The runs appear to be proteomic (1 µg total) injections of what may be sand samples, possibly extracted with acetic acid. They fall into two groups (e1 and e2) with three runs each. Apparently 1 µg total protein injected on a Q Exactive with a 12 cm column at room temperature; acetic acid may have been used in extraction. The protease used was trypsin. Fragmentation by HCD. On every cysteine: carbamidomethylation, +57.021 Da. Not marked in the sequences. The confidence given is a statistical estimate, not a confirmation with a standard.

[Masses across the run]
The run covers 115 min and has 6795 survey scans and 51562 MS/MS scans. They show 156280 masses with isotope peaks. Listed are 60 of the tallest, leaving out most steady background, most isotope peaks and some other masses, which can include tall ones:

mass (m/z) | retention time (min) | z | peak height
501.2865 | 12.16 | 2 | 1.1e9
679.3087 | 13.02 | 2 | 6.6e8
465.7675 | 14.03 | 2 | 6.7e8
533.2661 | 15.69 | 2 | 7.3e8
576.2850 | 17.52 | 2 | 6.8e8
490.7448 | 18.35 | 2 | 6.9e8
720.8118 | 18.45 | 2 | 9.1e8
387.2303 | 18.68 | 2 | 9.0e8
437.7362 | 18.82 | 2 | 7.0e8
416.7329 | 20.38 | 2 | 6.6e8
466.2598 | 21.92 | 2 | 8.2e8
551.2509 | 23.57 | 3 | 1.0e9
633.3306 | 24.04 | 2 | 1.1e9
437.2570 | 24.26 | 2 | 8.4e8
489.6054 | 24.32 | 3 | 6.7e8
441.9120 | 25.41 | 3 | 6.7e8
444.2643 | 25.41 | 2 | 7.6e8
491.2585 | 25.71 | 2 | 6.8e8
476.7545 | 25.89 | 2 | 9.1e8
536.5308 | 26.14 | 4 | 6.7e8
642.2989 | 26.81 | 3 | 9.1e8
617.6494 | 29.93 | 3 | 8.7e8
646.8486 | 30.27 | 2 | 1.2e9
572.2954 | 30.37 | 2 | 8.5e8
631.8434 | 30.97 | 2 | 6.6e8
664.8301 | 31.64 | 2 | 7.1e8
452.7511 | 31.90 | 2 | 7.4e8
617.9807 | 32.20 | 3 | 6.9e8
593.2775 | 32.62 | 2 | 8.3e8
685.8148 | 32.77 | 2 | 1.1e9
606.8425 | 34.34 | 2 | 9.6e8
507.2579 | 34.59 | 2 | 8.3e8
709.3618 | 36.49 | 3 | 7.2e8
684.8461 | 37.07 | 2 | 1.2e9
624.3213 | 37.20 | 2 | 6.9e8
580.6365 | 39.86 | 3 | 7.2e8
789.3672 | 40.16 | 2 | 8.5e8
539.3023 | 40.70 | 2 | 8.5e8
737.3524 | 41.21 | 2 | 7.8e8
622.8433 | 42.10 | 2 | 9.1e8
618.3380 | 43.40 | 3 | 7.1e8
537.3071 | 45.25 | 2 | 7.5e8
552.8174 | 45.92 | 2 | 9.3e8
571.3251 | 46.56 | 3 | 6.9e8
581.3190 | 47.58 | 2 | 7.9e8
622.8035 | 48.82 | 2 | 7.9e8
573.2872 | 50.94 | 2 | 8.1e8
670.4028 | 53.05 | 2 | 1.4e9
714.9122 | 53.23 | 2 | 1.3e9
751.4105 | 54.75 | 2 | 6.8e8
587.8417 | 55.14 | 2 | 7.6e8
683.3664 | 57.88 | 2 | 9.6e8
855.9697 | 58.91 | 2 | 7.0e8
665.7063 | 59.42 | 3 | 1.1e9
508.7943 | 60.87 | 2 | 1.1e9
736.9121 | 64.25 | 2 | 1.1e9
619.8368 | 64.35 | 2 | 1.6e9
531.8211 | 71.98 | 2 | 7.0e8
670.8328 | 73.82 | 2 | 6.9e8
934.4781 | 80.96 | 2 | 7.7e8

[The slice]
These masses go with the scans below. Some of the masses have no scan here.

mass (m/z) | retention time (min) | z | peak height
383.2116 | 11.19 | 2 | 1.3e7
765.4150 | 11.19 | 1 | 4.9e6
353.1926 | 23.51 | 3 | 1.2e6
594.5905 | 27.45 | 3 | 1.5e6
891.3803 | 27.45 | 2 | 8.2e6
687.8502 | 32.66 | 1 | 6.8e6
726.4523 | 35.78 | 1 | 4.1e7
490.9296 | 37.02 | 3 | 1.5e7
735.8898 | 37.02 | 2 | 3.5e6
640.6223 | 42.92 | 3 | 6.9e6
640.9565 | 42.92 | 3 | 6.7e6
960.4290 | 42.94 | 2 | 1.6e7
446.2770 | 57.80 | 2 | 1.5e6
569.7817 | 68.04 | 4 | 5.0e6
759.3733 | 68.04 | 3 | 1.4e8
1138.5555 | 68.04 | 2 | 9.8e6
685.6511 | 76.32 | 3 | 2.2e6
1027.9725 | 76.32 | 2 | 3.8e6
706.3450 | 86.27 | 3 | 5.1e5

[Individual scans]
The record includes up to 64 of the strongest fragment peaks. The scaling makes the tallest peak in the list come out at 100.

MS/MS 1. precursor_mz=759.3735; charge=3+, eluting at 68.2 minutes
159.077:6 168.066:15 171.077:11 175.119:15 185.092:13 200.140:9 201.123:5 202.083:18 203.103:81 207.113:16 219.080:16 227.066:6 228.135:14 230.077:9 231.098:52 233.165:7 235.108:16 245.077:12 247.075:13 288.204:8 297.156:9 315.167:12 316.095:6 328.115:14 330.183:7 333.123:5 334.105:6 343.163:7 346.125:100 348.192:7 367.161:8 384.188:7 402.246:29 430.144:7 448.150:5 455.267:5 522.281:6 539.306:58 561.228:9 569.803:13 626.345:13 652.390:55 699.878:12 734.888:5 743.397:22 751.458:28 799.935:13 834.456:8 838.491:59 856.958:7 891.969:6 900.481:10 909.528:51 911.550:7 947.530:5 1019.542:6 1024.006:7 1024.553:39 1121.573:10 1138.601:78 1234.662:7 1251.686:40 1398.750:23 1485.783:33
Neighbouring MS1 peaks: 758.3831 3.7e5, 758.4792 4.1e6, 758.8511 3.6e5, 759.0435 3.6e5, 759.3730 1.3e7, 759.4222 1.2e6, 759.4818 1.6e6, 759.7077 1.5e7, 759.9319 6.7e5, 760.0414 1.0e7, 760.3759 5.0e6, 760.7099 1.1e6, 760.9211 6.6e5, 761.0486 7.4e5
Suggested sequence: TEDMSNLSFLNDASVLHNLR
Estimated confidence: 99%
Next best: none
Ion assignments: 159.077 [int AS] | 175.119 [y1+] | 200.140 [int NL-CO] | 201.123 [int LS] | 202.083 [int SN] | 203.103 [a2+] | 207.113 [int SF-CO] | 219.080 [int MS] | 227.066 [int ED-H2O] | 228.135 [int NL] | 230.077 [int ND] | 231.098 [b2+] | 235.108 [int SF] | 245.077 [int ED] | 247.075 [int DM] | 288.204 [y2+] | 297.156 [int SNL-H2O] | 315.167 [int SNL] | 316.095 [int DMS-H2O] | 328.115 [b3-H2O+] | 330.183 [int LSF-H2O] | 333.123 [int MSN] | 334.105 [int DMS] | 343.163 [int LND] | 346.125 [b3+] | 348.192 [int LSF] | 402.246 [y3+] | 448.150 [int DMSN] | 455.267 [y8++] | 522.281 [y4-NH3+] | 539.306 [y4+] | 569.803 [y10++] | 626.345 [y11++] | 652.390 [y5+] | 699.878 [y12++] | 734.888 [y13-NH3++] | 743.397 [y13++] | 751.458 [y6+] | 799.935 [y14++] | 838.491 [y7+] | 856.958 [y15++] | 891.969 [y16-NH3++] | 900.481 [y16++] | 909.528 [y8+] | 1024.553 [y9+] | 1121.573 [y10-NH3+] | 1138.601 [y10+] | 1234.662 [y11-NH3+] | 1251.686 [y11+] | 1398.750 [y12+] | 1485.783 [y13+]

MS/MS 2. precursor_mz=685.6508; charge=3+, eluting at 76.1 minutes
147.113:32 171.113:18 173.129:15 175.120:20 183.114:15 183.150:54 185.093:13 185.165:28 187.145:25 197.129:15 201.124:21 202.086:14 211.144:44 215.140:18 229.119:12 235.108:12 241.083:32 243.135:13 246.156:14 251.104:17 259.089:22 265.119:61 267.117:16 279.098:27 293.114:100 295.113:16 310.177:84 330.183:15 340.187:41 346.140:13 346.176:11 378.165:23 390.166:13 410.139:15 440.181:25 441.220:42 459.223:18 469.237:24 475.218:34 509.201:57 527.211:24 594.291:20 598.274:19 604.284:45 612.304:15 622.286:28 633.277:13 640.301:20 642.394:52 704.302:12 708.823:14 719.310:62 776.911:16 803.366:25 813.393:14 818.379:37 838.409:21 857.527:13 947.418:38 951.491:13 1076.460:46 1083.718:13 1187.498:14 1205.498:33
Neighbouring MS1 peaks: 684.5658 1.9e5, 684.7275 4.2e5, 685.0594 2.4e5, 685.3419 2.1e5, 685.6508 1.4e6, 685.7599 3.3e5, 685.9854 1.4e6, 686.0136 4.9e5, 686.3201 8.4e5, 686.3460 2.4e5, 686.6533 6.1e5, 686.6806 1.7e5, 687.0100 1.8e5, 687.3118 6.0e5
Suggested sequence: YEFSIPLEEEVDYMYK
Estimated confidence: 99%
Next best: none
Ion assignments: 147.113 [y1+] | 173.129 [int SI-CO] | 183.114 [int SI-H2O] | 183.150 [int IP-CO] | 201.124 [int SI] | 211.144 [int IP] | 215.140 [int LE-CO] | 229.119 [int EV] | 235.108 [int FS] | 243.135 [int LE] | 251.104 [int DY-CO] | 265.119 [a2+] | 267.117 [int YM-CO] | 279.098 [int DY] | 293.114 [b2+] | 295.113 [int YM] | 310.177 [y2+] | 340.187 [int PLE] | 378.165 [int VDY] | 410.139 [int DYM] | 440.181 [b3+] | 441.220 [y3+] | 509.201 [b4-H2O+] | 527.211 [b4+] | 598.274 [int PLEEE] | 604.284 [y4+] | 612.304 [a5+] | 622.286 [b5-H2O+] | 640.301 [b5+] | 719.310 [y5+] | 818.379 [y6+] | 947.418 [y7+] | 1076.460 [y8+] | 1187.498 [y9-H2O+] | 1205.498 [y9+]

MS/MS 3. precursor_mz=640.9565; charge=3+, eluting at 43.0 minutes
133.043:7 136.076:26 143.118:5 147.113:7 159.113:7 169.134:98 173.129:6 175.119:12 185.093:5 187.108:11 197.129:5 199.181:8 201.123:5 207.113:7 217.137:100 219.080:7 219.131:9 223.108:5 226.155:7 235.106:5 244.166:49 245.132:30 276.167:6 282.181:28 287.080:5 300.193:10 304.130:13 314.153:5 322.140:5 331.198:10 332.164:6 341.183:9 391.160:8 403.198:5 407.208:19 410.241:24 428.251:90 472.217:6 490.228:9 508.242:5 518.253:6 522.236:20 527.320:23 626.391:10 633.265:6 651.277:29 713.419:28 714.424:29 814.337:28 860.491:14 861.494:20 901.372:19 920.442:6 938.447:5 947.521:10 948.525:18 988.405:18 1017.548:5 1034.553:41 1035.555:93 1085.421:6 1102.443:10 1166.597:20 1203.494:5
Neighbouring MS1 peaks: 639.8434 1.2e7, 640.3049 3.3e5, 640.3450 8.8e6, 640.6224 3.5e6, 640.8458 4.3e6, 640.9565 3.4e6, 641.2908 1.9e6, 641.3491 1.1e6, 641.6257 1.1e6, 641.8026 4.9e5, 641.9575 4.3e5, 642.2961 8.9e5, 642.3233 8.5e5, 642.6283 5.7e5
Suggested sequence: VSLIGSCTNSSYEDMTR with an M+1 precursor
Estimated confidence: 99%
Next best: none
Ion assignments: 133.043 [imm(C(cam))] | 136.076 [imm(Y)] | 159.113 [a2+] | 175.119 [y1+] | 187.108 [b2+] | 276.167 [y2+] | 282.181 [b3-H2O+] | 300.193 [b3+] | 407.208 [y3+] | 522.236 [y4+] | 633.265 [y5-H2O+] | 651.277 [y5+] | 814.337 [y6+] | 901.372 [y7+] | 988.405 [y8+] | 1085.421 [y9-NH3+] | 1102.443 [y9+] | 1203.494 [y10+]

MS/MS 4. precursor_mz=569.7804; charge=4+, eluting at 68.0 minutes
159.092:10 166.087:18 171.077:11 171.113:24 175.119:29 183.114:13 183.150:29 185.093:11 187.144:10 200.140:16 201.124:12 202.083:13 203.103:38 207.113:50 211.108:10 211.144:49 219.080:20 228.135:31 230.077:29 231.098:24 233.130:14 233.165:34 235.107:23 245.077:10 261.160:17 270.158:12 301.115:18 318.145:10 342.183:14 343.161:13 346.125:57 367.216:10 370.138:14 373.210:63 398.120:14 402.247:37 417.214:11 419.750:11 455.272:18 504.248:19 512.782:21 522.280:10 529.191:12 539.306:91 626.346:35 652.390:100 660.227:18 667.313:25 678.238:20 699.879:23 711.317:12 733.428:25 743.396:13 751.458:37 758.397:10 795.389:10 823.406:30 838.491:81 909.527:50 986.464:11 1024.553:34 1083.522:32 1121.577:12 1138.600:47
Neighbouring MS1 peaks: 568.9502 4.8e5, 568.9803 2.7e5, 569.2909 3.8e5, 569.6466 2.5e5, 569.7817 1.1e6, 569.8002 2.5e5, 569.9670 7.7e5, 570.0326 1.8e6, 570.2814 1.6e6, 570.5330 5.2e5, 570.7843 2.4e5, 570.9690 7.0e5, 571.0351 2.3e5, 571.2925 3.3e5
The same neutral mass as scan 1, at another charge and at about the same time. The peaks in common include that scan's y7+, y8+, y8++, y9+, y10+, y11++, y12++ and y13++.
Suggested sequence: TEDMSNLSFLNDASVLHNLR
Estimated confidence: 99%
Next best: none
Ion assignments: 175.119 [y1+] | 183.114 [int LS-H2O] | 200.140 [int NL-CO] | 201.124 [int LS] | 202.083 [int SN] | 203.103 [a2+] | 207.113 [int SF-CO] | 219.080 [int MS] | 228.135 [int NL] | 230.077 [int ND] | 231.098 [b2+] | 233.165 [int FL-CO] | 235.107 [int SF] | 245.077 [int ED] | 261.160 [int FL] | 270.158 [y4++] | 301.115 [int NDA] | 343.161 [int LND] | 346.125 [b3+] | 402.247 [y3+] | 419.750 [y7++] | 455.272 [y8++] | 512.782 [y9++] | 522.280 [y4-NH3+] | 539.306 [y4+] | 626.346 [y11++] | 652.390 [y5+] | 660.227 [b6-H2O+] | 678.238 [b6+] | 699.879 [y12++] | 743.396 [y13++] | 751.458 [y6+] | 838.491 [y7+] | 909.527 [y8+] | 1024.553 [y9+] | 1121.577 [y10-NH3+] | 1138.600 [y10+]

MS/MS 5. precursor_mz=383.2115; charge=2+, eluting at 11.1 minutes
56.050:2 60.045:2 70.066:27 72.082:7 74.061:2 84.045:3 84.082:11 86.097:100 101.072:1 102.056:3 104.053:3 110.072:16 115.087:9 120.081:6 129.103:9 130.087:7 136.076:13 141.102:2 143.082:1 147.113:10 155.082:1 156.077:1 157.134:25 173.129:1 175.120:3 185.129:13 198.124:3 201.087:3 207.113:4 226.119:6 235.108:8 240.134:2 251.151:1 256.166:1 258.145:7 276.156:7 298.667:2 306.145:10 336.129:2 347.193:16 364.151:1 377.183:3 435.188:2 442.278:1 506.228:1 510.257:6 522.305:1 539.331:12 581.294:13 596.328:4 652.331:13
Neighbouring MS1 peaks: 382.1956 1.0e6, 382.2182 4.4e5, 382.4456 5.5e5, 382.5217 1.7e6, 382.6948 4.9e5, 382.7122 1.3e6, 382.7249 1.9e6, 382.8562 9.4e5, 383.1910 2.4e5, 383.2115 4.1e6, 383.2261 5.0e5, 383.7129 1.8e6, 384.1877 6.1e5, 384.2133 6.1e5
Suggested sequence: LAAYAEK
Estimated confidence: 99%
Next best: none
Ion assignments: 84.045 [imm(E-H2O)] | 84.082 [imm(K-NH3)] | 86.097 [imm(L/I)] | 102.056 [imm(E)] | 115.087 [int AA-CO] | 129.103 [y1-H2O+] | 130.087 [y1-NH3+] | 136.076 [imm(Y)] | 143.082 [int AA] | 147.113 [y1+] | 157.134 [a2+] | 185.129 [b2+] | 201.087 [int AE] | 207.113 [int AY-CO] | 235.108 [int AY] | 256.166 [b3+] | 258.145 [y2-H2O+] | 276.156 [y2+] | 306.145 [int AAY] | 347.193 [y3+] | 364.151 [int YAE] | 377.183 [int AAYA] | 435.188 [int AYAE] | 510.257 [y4+] | 581.294 [y5+] | 652.331 [y6+]

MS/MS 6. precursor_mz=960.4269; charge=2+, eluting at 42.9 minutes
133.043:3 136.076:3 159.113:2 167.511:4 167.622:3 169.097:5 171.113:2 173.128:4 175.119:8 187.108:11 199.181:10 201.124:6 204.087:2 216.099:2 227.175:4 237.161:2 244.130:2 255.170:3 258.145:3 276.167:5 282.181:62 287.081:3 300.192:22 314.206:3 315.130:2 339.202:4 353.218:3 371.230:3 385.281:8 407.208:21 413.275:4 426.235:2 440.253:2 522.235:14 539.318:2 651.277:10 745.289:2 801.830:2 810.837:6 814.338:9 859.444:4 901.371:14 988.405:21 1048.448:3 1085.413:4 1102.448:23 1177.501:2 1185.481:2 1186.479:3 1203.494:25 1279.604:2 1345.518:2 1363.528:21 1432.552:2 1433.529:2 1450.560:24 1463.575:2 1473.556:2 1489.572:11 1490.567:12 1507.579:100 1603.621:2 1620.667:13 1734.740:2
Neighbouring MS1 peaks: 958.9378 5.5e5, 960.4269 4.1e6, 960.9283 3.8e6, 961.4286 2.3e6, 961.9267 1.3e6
Suggested sequence: VSLIGSCTNSSYEDMTR
Estimated confidence: 99%
Next best: none
Ion assignments: 133.043 [imm(C(cam))] | 136.076 [imm(Y)] | 159.113 [a2+] | 169.097 [b2-H2O+] | 171.113 [int IG] | 173.128 [int SL-CO] | 175.119 [y1+] | 187.108 [b2+] | 199.181 [int LI-CO] | 201.124 [int SL] | 216.099 [int TN] | 227.175 [int LI] | 258.145 [int IGS] | 276.167 [y2+] | 282.181 [b3-H2O+] | 300.192 [b3+] | 314.206 [int SLI] | 371.230 [int SLIG] | 385.281 [a4+] | 407.208 [y3+] | 413.275 [b4+] | 522.235 [y4+] | 539.318 [b6-H2O+] | 651.277 [y5+] | 745.289 [y13-H2O++] | 801.830 [y14-H2O++] | 810.837 [y14++] | 814.338 [y6+] | 901.371 [y7+] | 988.405 [y8+] | 1085.413 [y9-NH3+] | 1102.448 [y9+] | 1185.481 [y10-H2O+] | 1186.479 [y10-NH3+] | 1203.494 [y10+] | 1345.518 [y11-H2O+] | 1363.528 [y11+] | 1432.552 [y12-H2O+] | 1433.529 [y12-NH3+] | 1450.560 [y12+] | 1489.572 [y13-H2O+] | 1490.567 [y13-NH3+] | 1507.579 [y13+] | 1620.667 [y14+]

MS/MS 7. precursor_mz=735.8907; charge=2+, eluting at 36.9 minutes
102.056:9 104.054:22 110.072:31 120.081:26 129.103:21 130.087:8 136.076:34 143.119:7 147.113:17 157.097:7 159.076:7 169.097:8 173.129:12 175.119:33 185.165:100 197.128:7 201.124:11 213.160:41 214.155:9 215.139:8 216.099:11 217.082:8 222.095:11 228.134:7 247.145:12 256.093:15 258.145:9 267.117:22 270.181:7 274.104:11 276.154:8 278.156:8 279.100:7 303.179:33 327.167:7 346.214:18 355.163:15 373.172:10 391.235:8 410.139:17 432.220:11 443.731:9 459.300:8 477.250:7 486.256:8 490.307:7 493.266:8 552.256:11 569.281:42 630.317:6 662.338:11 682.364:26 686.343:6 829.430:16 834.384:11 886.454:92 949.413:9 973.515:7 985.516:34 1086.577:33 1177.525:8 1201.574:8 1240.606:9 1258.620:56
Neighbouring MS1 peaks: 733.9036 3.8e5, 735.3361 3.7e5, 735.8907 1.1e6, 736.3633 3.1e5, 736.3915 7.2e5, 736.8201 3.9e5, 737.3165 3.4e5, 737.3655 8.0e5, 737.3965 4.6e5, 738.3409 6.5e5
Suggested sequence: LVGDTVGFIHEQR
Estimated confidence: 99%
Next best: none
Ion assignments: 102.056 [imm(E)] | 110.072 [imm(H)] | 120.081 [imm(F)] | 129.103 [int VG-CO] | 157.097 [int VG] | 173.129 [int TV-CO] | 175.119 [y1+] | 185.165 [a2+] | 201.124 [int TV] | 213.160 [b2+] | 217.082 [int DT] | 256.093 [int GDT-H2O] | 258.145 [int TVG] | 270.181 [b3+] | 274.104 [int GDT] | 303.179 [y2+] | 373.172 [int VGDT] | 432.220 [y3+] | 443.731 [y7++] | 486.256 [b5+] | 493.266 [y8++] | 552.256 [y4-NH3+] | 569.281 [y4+] | 682.364 [y5+] | 829.430 [y6+] | 886.454 [y7+] | 985.516 [y8+] | 1086.577 [y9+] | 1240.606 [y11-H2O+] | 1258.620 [y11+]

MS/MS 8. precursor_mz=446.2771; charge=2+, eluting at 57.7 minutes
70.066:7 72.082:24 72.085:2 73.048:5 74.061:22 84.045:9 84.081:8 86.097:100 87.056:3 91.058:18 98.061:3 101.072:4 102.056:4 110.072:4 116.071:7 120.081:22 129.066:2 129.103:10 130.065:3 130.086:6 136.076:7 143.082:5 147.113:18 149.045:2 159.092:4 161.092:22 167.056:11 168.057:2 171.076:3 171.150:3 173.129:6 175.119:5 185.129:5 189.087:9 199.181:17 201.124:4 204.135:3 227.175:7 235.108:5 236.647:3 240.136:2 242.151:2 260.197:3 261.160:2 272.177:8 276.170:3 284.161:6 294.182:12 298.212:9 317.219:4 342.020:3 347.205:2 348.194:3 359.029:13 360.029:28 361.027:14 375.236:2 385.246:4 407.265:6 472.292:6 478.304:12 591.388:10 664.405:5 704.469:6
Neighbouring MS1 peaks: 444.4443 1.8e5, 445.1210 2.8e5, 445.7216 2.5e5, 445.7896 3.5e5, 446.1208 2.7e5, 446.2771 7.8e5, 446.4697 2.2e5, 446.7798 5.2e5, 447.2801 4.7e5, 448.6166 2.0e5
Suggested sequence: SLFRALGK
Estimated confidence: 40%
Next best: ERKAFLK, 10%
More than one sequence is compatible with the scan.
Ion assignments (top candidate): 84.081 [imm(K-NH3)] | 86.097 [imm(L/I)] | 120.081 [imm(F)] | 129.103 [y1-H2O+] | 130.086 [y1-NH3+] | 147.113 [y1+] | 173.129 [a2+] | 201.124 [b2+] | 204.135 [y2+] | 242.151 [int ALG] | 317.219 [y3+] | 348.194 [b3+]

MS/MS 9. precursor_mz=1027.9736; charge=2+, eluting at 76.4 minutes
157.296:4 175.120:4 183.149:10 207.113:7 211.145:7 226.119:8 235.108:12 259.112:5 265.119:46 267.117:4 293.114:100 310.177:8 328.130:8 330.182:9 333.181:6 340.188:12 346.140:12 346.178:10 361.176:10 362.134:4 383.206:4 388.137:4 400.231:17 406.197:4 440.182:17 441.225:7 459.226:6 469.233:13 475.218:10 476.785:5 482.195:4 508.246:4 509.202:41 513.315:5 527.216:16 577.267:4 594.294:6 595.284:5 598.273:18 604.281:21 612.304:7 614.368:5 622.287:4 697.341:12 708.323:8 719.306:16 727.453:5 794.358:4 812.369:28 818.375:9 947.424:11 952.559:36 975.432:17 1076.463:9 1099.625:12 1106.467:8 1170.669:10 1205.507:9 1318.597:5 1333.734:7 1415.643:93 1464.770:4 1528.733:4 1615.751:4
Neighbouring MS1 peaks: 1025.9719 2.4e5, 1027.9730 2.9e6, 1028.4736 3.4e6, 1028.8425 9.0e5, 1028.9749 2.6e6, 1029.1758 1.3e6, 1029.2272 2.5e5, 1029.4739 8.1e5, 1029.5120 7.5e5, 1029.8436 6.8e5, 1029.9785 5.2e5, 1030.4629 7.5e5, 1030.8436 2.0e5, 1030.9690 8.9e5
The same neutral mass as scan 2, in a different charge state and at about the same time. Recurring here: scan 2's b4+, y2+, y4+, y5+, y6+, y7+, y8+ and y9+.
Suggested sequence: YEFSIPLEEEVDYMYK
Estimated confidence: 99%
Next best: none
Ion assignments: 183.149 [int IP-CO] | 211.145 [int IP] | 265.119 [a2+] | 293.114 [b2+] | 310.177 [y2+] | 340.188 [int PLE] | 388.137 [int EEE] | 440.182 [b3+] | 469.233 [int PLEE] | 509.202 [b4-H2O+] | 527.216 [b4+] | 598.273 [int PLEEE] | 604.281 [y4+] | 622.287 [b5-H2O+] | 697.341 [int PLEEEV] | 708.323 [y11++] | 719.306 [y5+] | 818.375 [y6+] | 947.424 [y7+] | 1076.463 [y8+] | 1205.507 [y9+] | 1318.597 [y10+] | 1415.643 [y11+] | 1528.733 [y12+] | 1615.751 [y13+]
Probable second peptide in the scan: AYSSIDGISCNPVQGAMYAFPQITIPQR (3+), giving 175.120 [y1+] | 235.108 [b2+] | 400.231 [y3+] | 513.315 [y4+] | 614.368 [y5+] | 727.453 [y6+] | 952.559 [y8+] | 1099.625 [y9+] | 1170.669 [y10+] | 1333.734 [y11+] | 1464.770 [y12+]

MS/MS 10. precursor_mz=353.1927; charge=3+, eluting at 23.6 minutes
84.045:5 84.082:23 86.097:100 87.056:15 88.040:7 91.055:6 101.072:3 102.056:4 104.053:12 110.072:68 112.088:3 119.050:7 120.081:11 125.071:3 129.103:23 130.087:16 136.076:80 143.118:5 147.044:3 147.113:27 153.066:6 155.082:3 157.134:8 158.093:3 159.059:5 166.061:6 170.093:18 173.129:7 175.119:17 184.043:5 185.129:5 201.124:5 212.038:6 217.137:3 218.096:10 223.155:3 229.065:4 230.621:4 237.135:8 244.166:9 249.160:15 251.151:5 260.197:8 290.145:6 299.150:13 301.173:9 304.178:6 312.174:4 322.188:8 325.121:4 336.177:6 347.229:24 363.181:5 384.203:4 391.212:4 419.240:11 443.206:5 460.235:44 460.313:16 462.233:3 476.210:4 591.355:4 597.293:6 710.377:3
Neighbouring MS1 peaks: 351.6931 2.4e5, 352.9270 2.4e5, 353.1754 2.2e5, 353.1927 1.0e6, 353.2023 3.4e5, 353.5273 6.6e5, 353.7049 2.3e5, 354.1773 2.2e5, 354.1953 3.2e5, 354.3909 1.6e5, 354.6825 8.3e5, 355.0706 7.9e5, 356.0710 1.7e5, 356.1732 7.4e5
Suggested sequence: YIALHPGMR
Estimated confidence: 99%
Next best: none
Ion assignments: 86.097 [imm(L/I)] | 104.053 [imm(M)] | 110.072 [imm(H)] | 112.088 [imm(R-NH3)] | 136.076 [imm(Y)] | 155.082 [int PG] | 157.134 [int IA-CO] | 158.093 [y1-NH3+] | 175.119 [y1+] | 185.129 [int IA] | 223.155 [int LH-CO] | 230.621 [y4++] | 249.160 [a2+] | 251.151 [int LH] | 299.150 [y5++] | 322.188 [int ALH] | 363.181 [y3+] | 391.212 [y7++] | 419.240 [int ALHP] | 443.206 [y4-NH3+] | 460.235 [y4+] | 597.293 [y5+] | 710.377 [y6+]

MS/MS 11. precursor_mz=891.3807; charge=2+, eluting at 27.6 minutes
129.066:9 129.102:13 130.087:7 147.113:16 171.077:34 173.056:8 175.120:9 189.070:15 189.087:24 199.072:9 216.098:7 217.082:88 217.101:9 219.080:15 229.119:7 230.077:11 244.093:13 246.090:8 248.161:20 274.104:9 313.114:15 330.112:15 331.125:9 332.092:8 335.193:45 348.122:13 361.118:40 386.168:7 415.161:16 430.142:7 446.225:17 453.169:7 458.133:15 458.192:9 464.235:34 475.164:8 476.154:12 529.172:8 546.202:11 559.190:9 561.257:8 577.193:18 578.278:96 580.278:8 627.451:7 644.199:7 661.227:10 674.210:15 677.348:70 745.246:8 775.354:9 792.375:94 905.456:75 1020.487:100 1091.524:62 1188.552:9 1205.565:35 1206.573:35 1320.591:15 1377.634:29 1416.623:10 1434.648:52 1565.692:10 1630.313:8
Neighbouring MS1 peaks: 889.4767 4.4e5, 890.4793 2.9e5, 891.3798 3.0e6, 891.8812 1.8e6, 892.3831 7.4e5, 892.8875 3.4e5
Suggested sequence: TDMGGDNADLDVNESTK
Estimated confidence: 99%
Next best: none
Ion assignments: 129.102 [y1-H2O+] | 130.087 [y1-NH3+] | 147.113 [y1+] | 173.056 [int GD] | 189.070 [int MG] | 189.087 [a2+] | 199.072 [b2-H2O+] | 216.098 [int NE-CO] | 217.082 [b2+] | 229.119 [int DL] | 230.077 [int DN] | 244.093 [int NE] | 246.090 [int MGG] | 248.161 [y2+] | 313.114 [int NES-H2O] | 330.112 [b3-H2O+] | 331.125 [int NES] | 335.193 [y3+] | 348.122 [b3+] | 361.118 [int DMGG] | 446.225 [y4-H2O+] | 458.192 [int DVNE] | 464.235 [y4+] | 561.257 [y5-NH3+] | 577.193 [b6+] | 578.278 [y5+] | 674.210 [b7-NH3+] | 677.348 [y6+] | 745.246 [b8-NH3+] | 775.354 [y7-NH3+] | 792.375 [y7+] | 905.456 [y8+] | 1020.487 [y9+] | 1091.524 [y10+] | 1205.565 [y11+] | 1206.573 [y11+ M+1] | 1320.591 [y12+] | 1416.623 [y14-H2O+] | 1434.648 [y14+]

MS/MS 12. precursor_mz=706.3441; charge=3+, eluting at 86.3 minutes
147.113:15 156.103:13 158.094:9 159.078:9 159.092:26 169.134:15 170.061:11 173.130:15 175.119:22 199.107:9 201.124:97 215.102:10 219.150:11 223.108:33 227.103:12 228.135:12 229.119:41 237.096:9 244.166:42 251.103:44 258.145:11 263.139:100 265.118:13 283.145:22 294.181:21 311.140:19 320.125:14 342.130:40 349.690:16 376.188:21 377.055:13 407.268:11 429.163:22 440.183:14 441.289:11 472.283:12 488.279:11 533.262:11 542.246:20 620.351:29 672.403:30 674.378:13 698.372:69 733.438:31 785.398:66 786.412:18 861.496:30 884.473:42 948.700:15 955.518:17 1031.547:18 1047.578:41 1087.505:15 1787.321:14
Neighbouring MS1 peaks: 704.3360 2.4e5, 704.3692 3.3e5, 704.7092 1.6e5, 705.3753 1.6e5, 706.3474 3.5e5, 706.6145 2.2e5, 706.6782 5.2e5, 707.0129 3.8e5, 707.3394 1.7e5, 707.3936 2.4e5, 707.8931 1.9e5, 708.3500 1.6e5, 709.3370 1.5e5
Suggested sequence: DIFYEVDGFFVSPEDLPK
Estimated confidence: 99%
Next best: none
Ion assignments: 147.113 [y1+] | 201.124 [a2+] | 229.119 [b2+] | 244.166 [y2+] | 320.125 [int DGF] | 342.130 [int PED] | 349.690 [y6++] | 376.188 [b3+] | 429.163 [int SPED] | 440.183 [int FYE] | 472.283 [y4+] | 698.372 [y6+] | 884.473 [y8+] | 1031.547 [y9+]

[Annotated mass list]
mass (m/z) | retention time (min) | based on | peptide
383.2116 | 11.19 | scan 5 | LAAYAEK
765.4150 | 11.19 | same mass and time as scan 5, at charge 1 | LAAYAEK
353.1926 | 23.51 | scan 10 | YIALHPGMR
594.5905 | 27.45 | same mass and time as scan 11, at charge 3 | TDMGGDNADLDVNESTK
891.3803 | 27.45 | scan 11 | TDMGGDNADLDVNESTK
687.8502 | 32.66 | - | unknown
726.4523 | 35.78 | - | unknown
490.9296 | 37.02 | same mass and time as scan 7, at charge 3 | LVGDTVGFIHEQR
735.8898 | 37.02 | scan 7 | LVGDTVGFIHEQR
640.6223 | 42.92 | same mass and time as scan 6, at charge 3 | VSLIGSCTNSSYEDMTR
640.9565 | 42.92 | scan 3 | VSLIGSCTNSSYEDMTR with an M+1 precursor
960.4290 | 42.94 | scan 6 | VSLIGSCTNSSYEDMTR
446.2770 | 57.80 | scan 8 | SLFRALGK (only a guess)
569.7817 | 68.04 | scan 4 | TEDMSNLSFLNDASVLHNLR
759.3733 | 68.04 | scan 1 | TEDMSNLSFLNDASVLHNLR
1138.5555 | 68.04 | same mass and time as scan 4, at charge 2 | TEDMSNLSFLNDASVLHNLR
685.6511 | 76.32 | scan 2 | YEFSIPLEEEVDYMYK
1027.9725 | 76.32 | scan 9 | YEFSIPLEEEVDYMYK
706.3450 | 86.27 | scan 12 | DIFYEVDGFFVSPEDLPK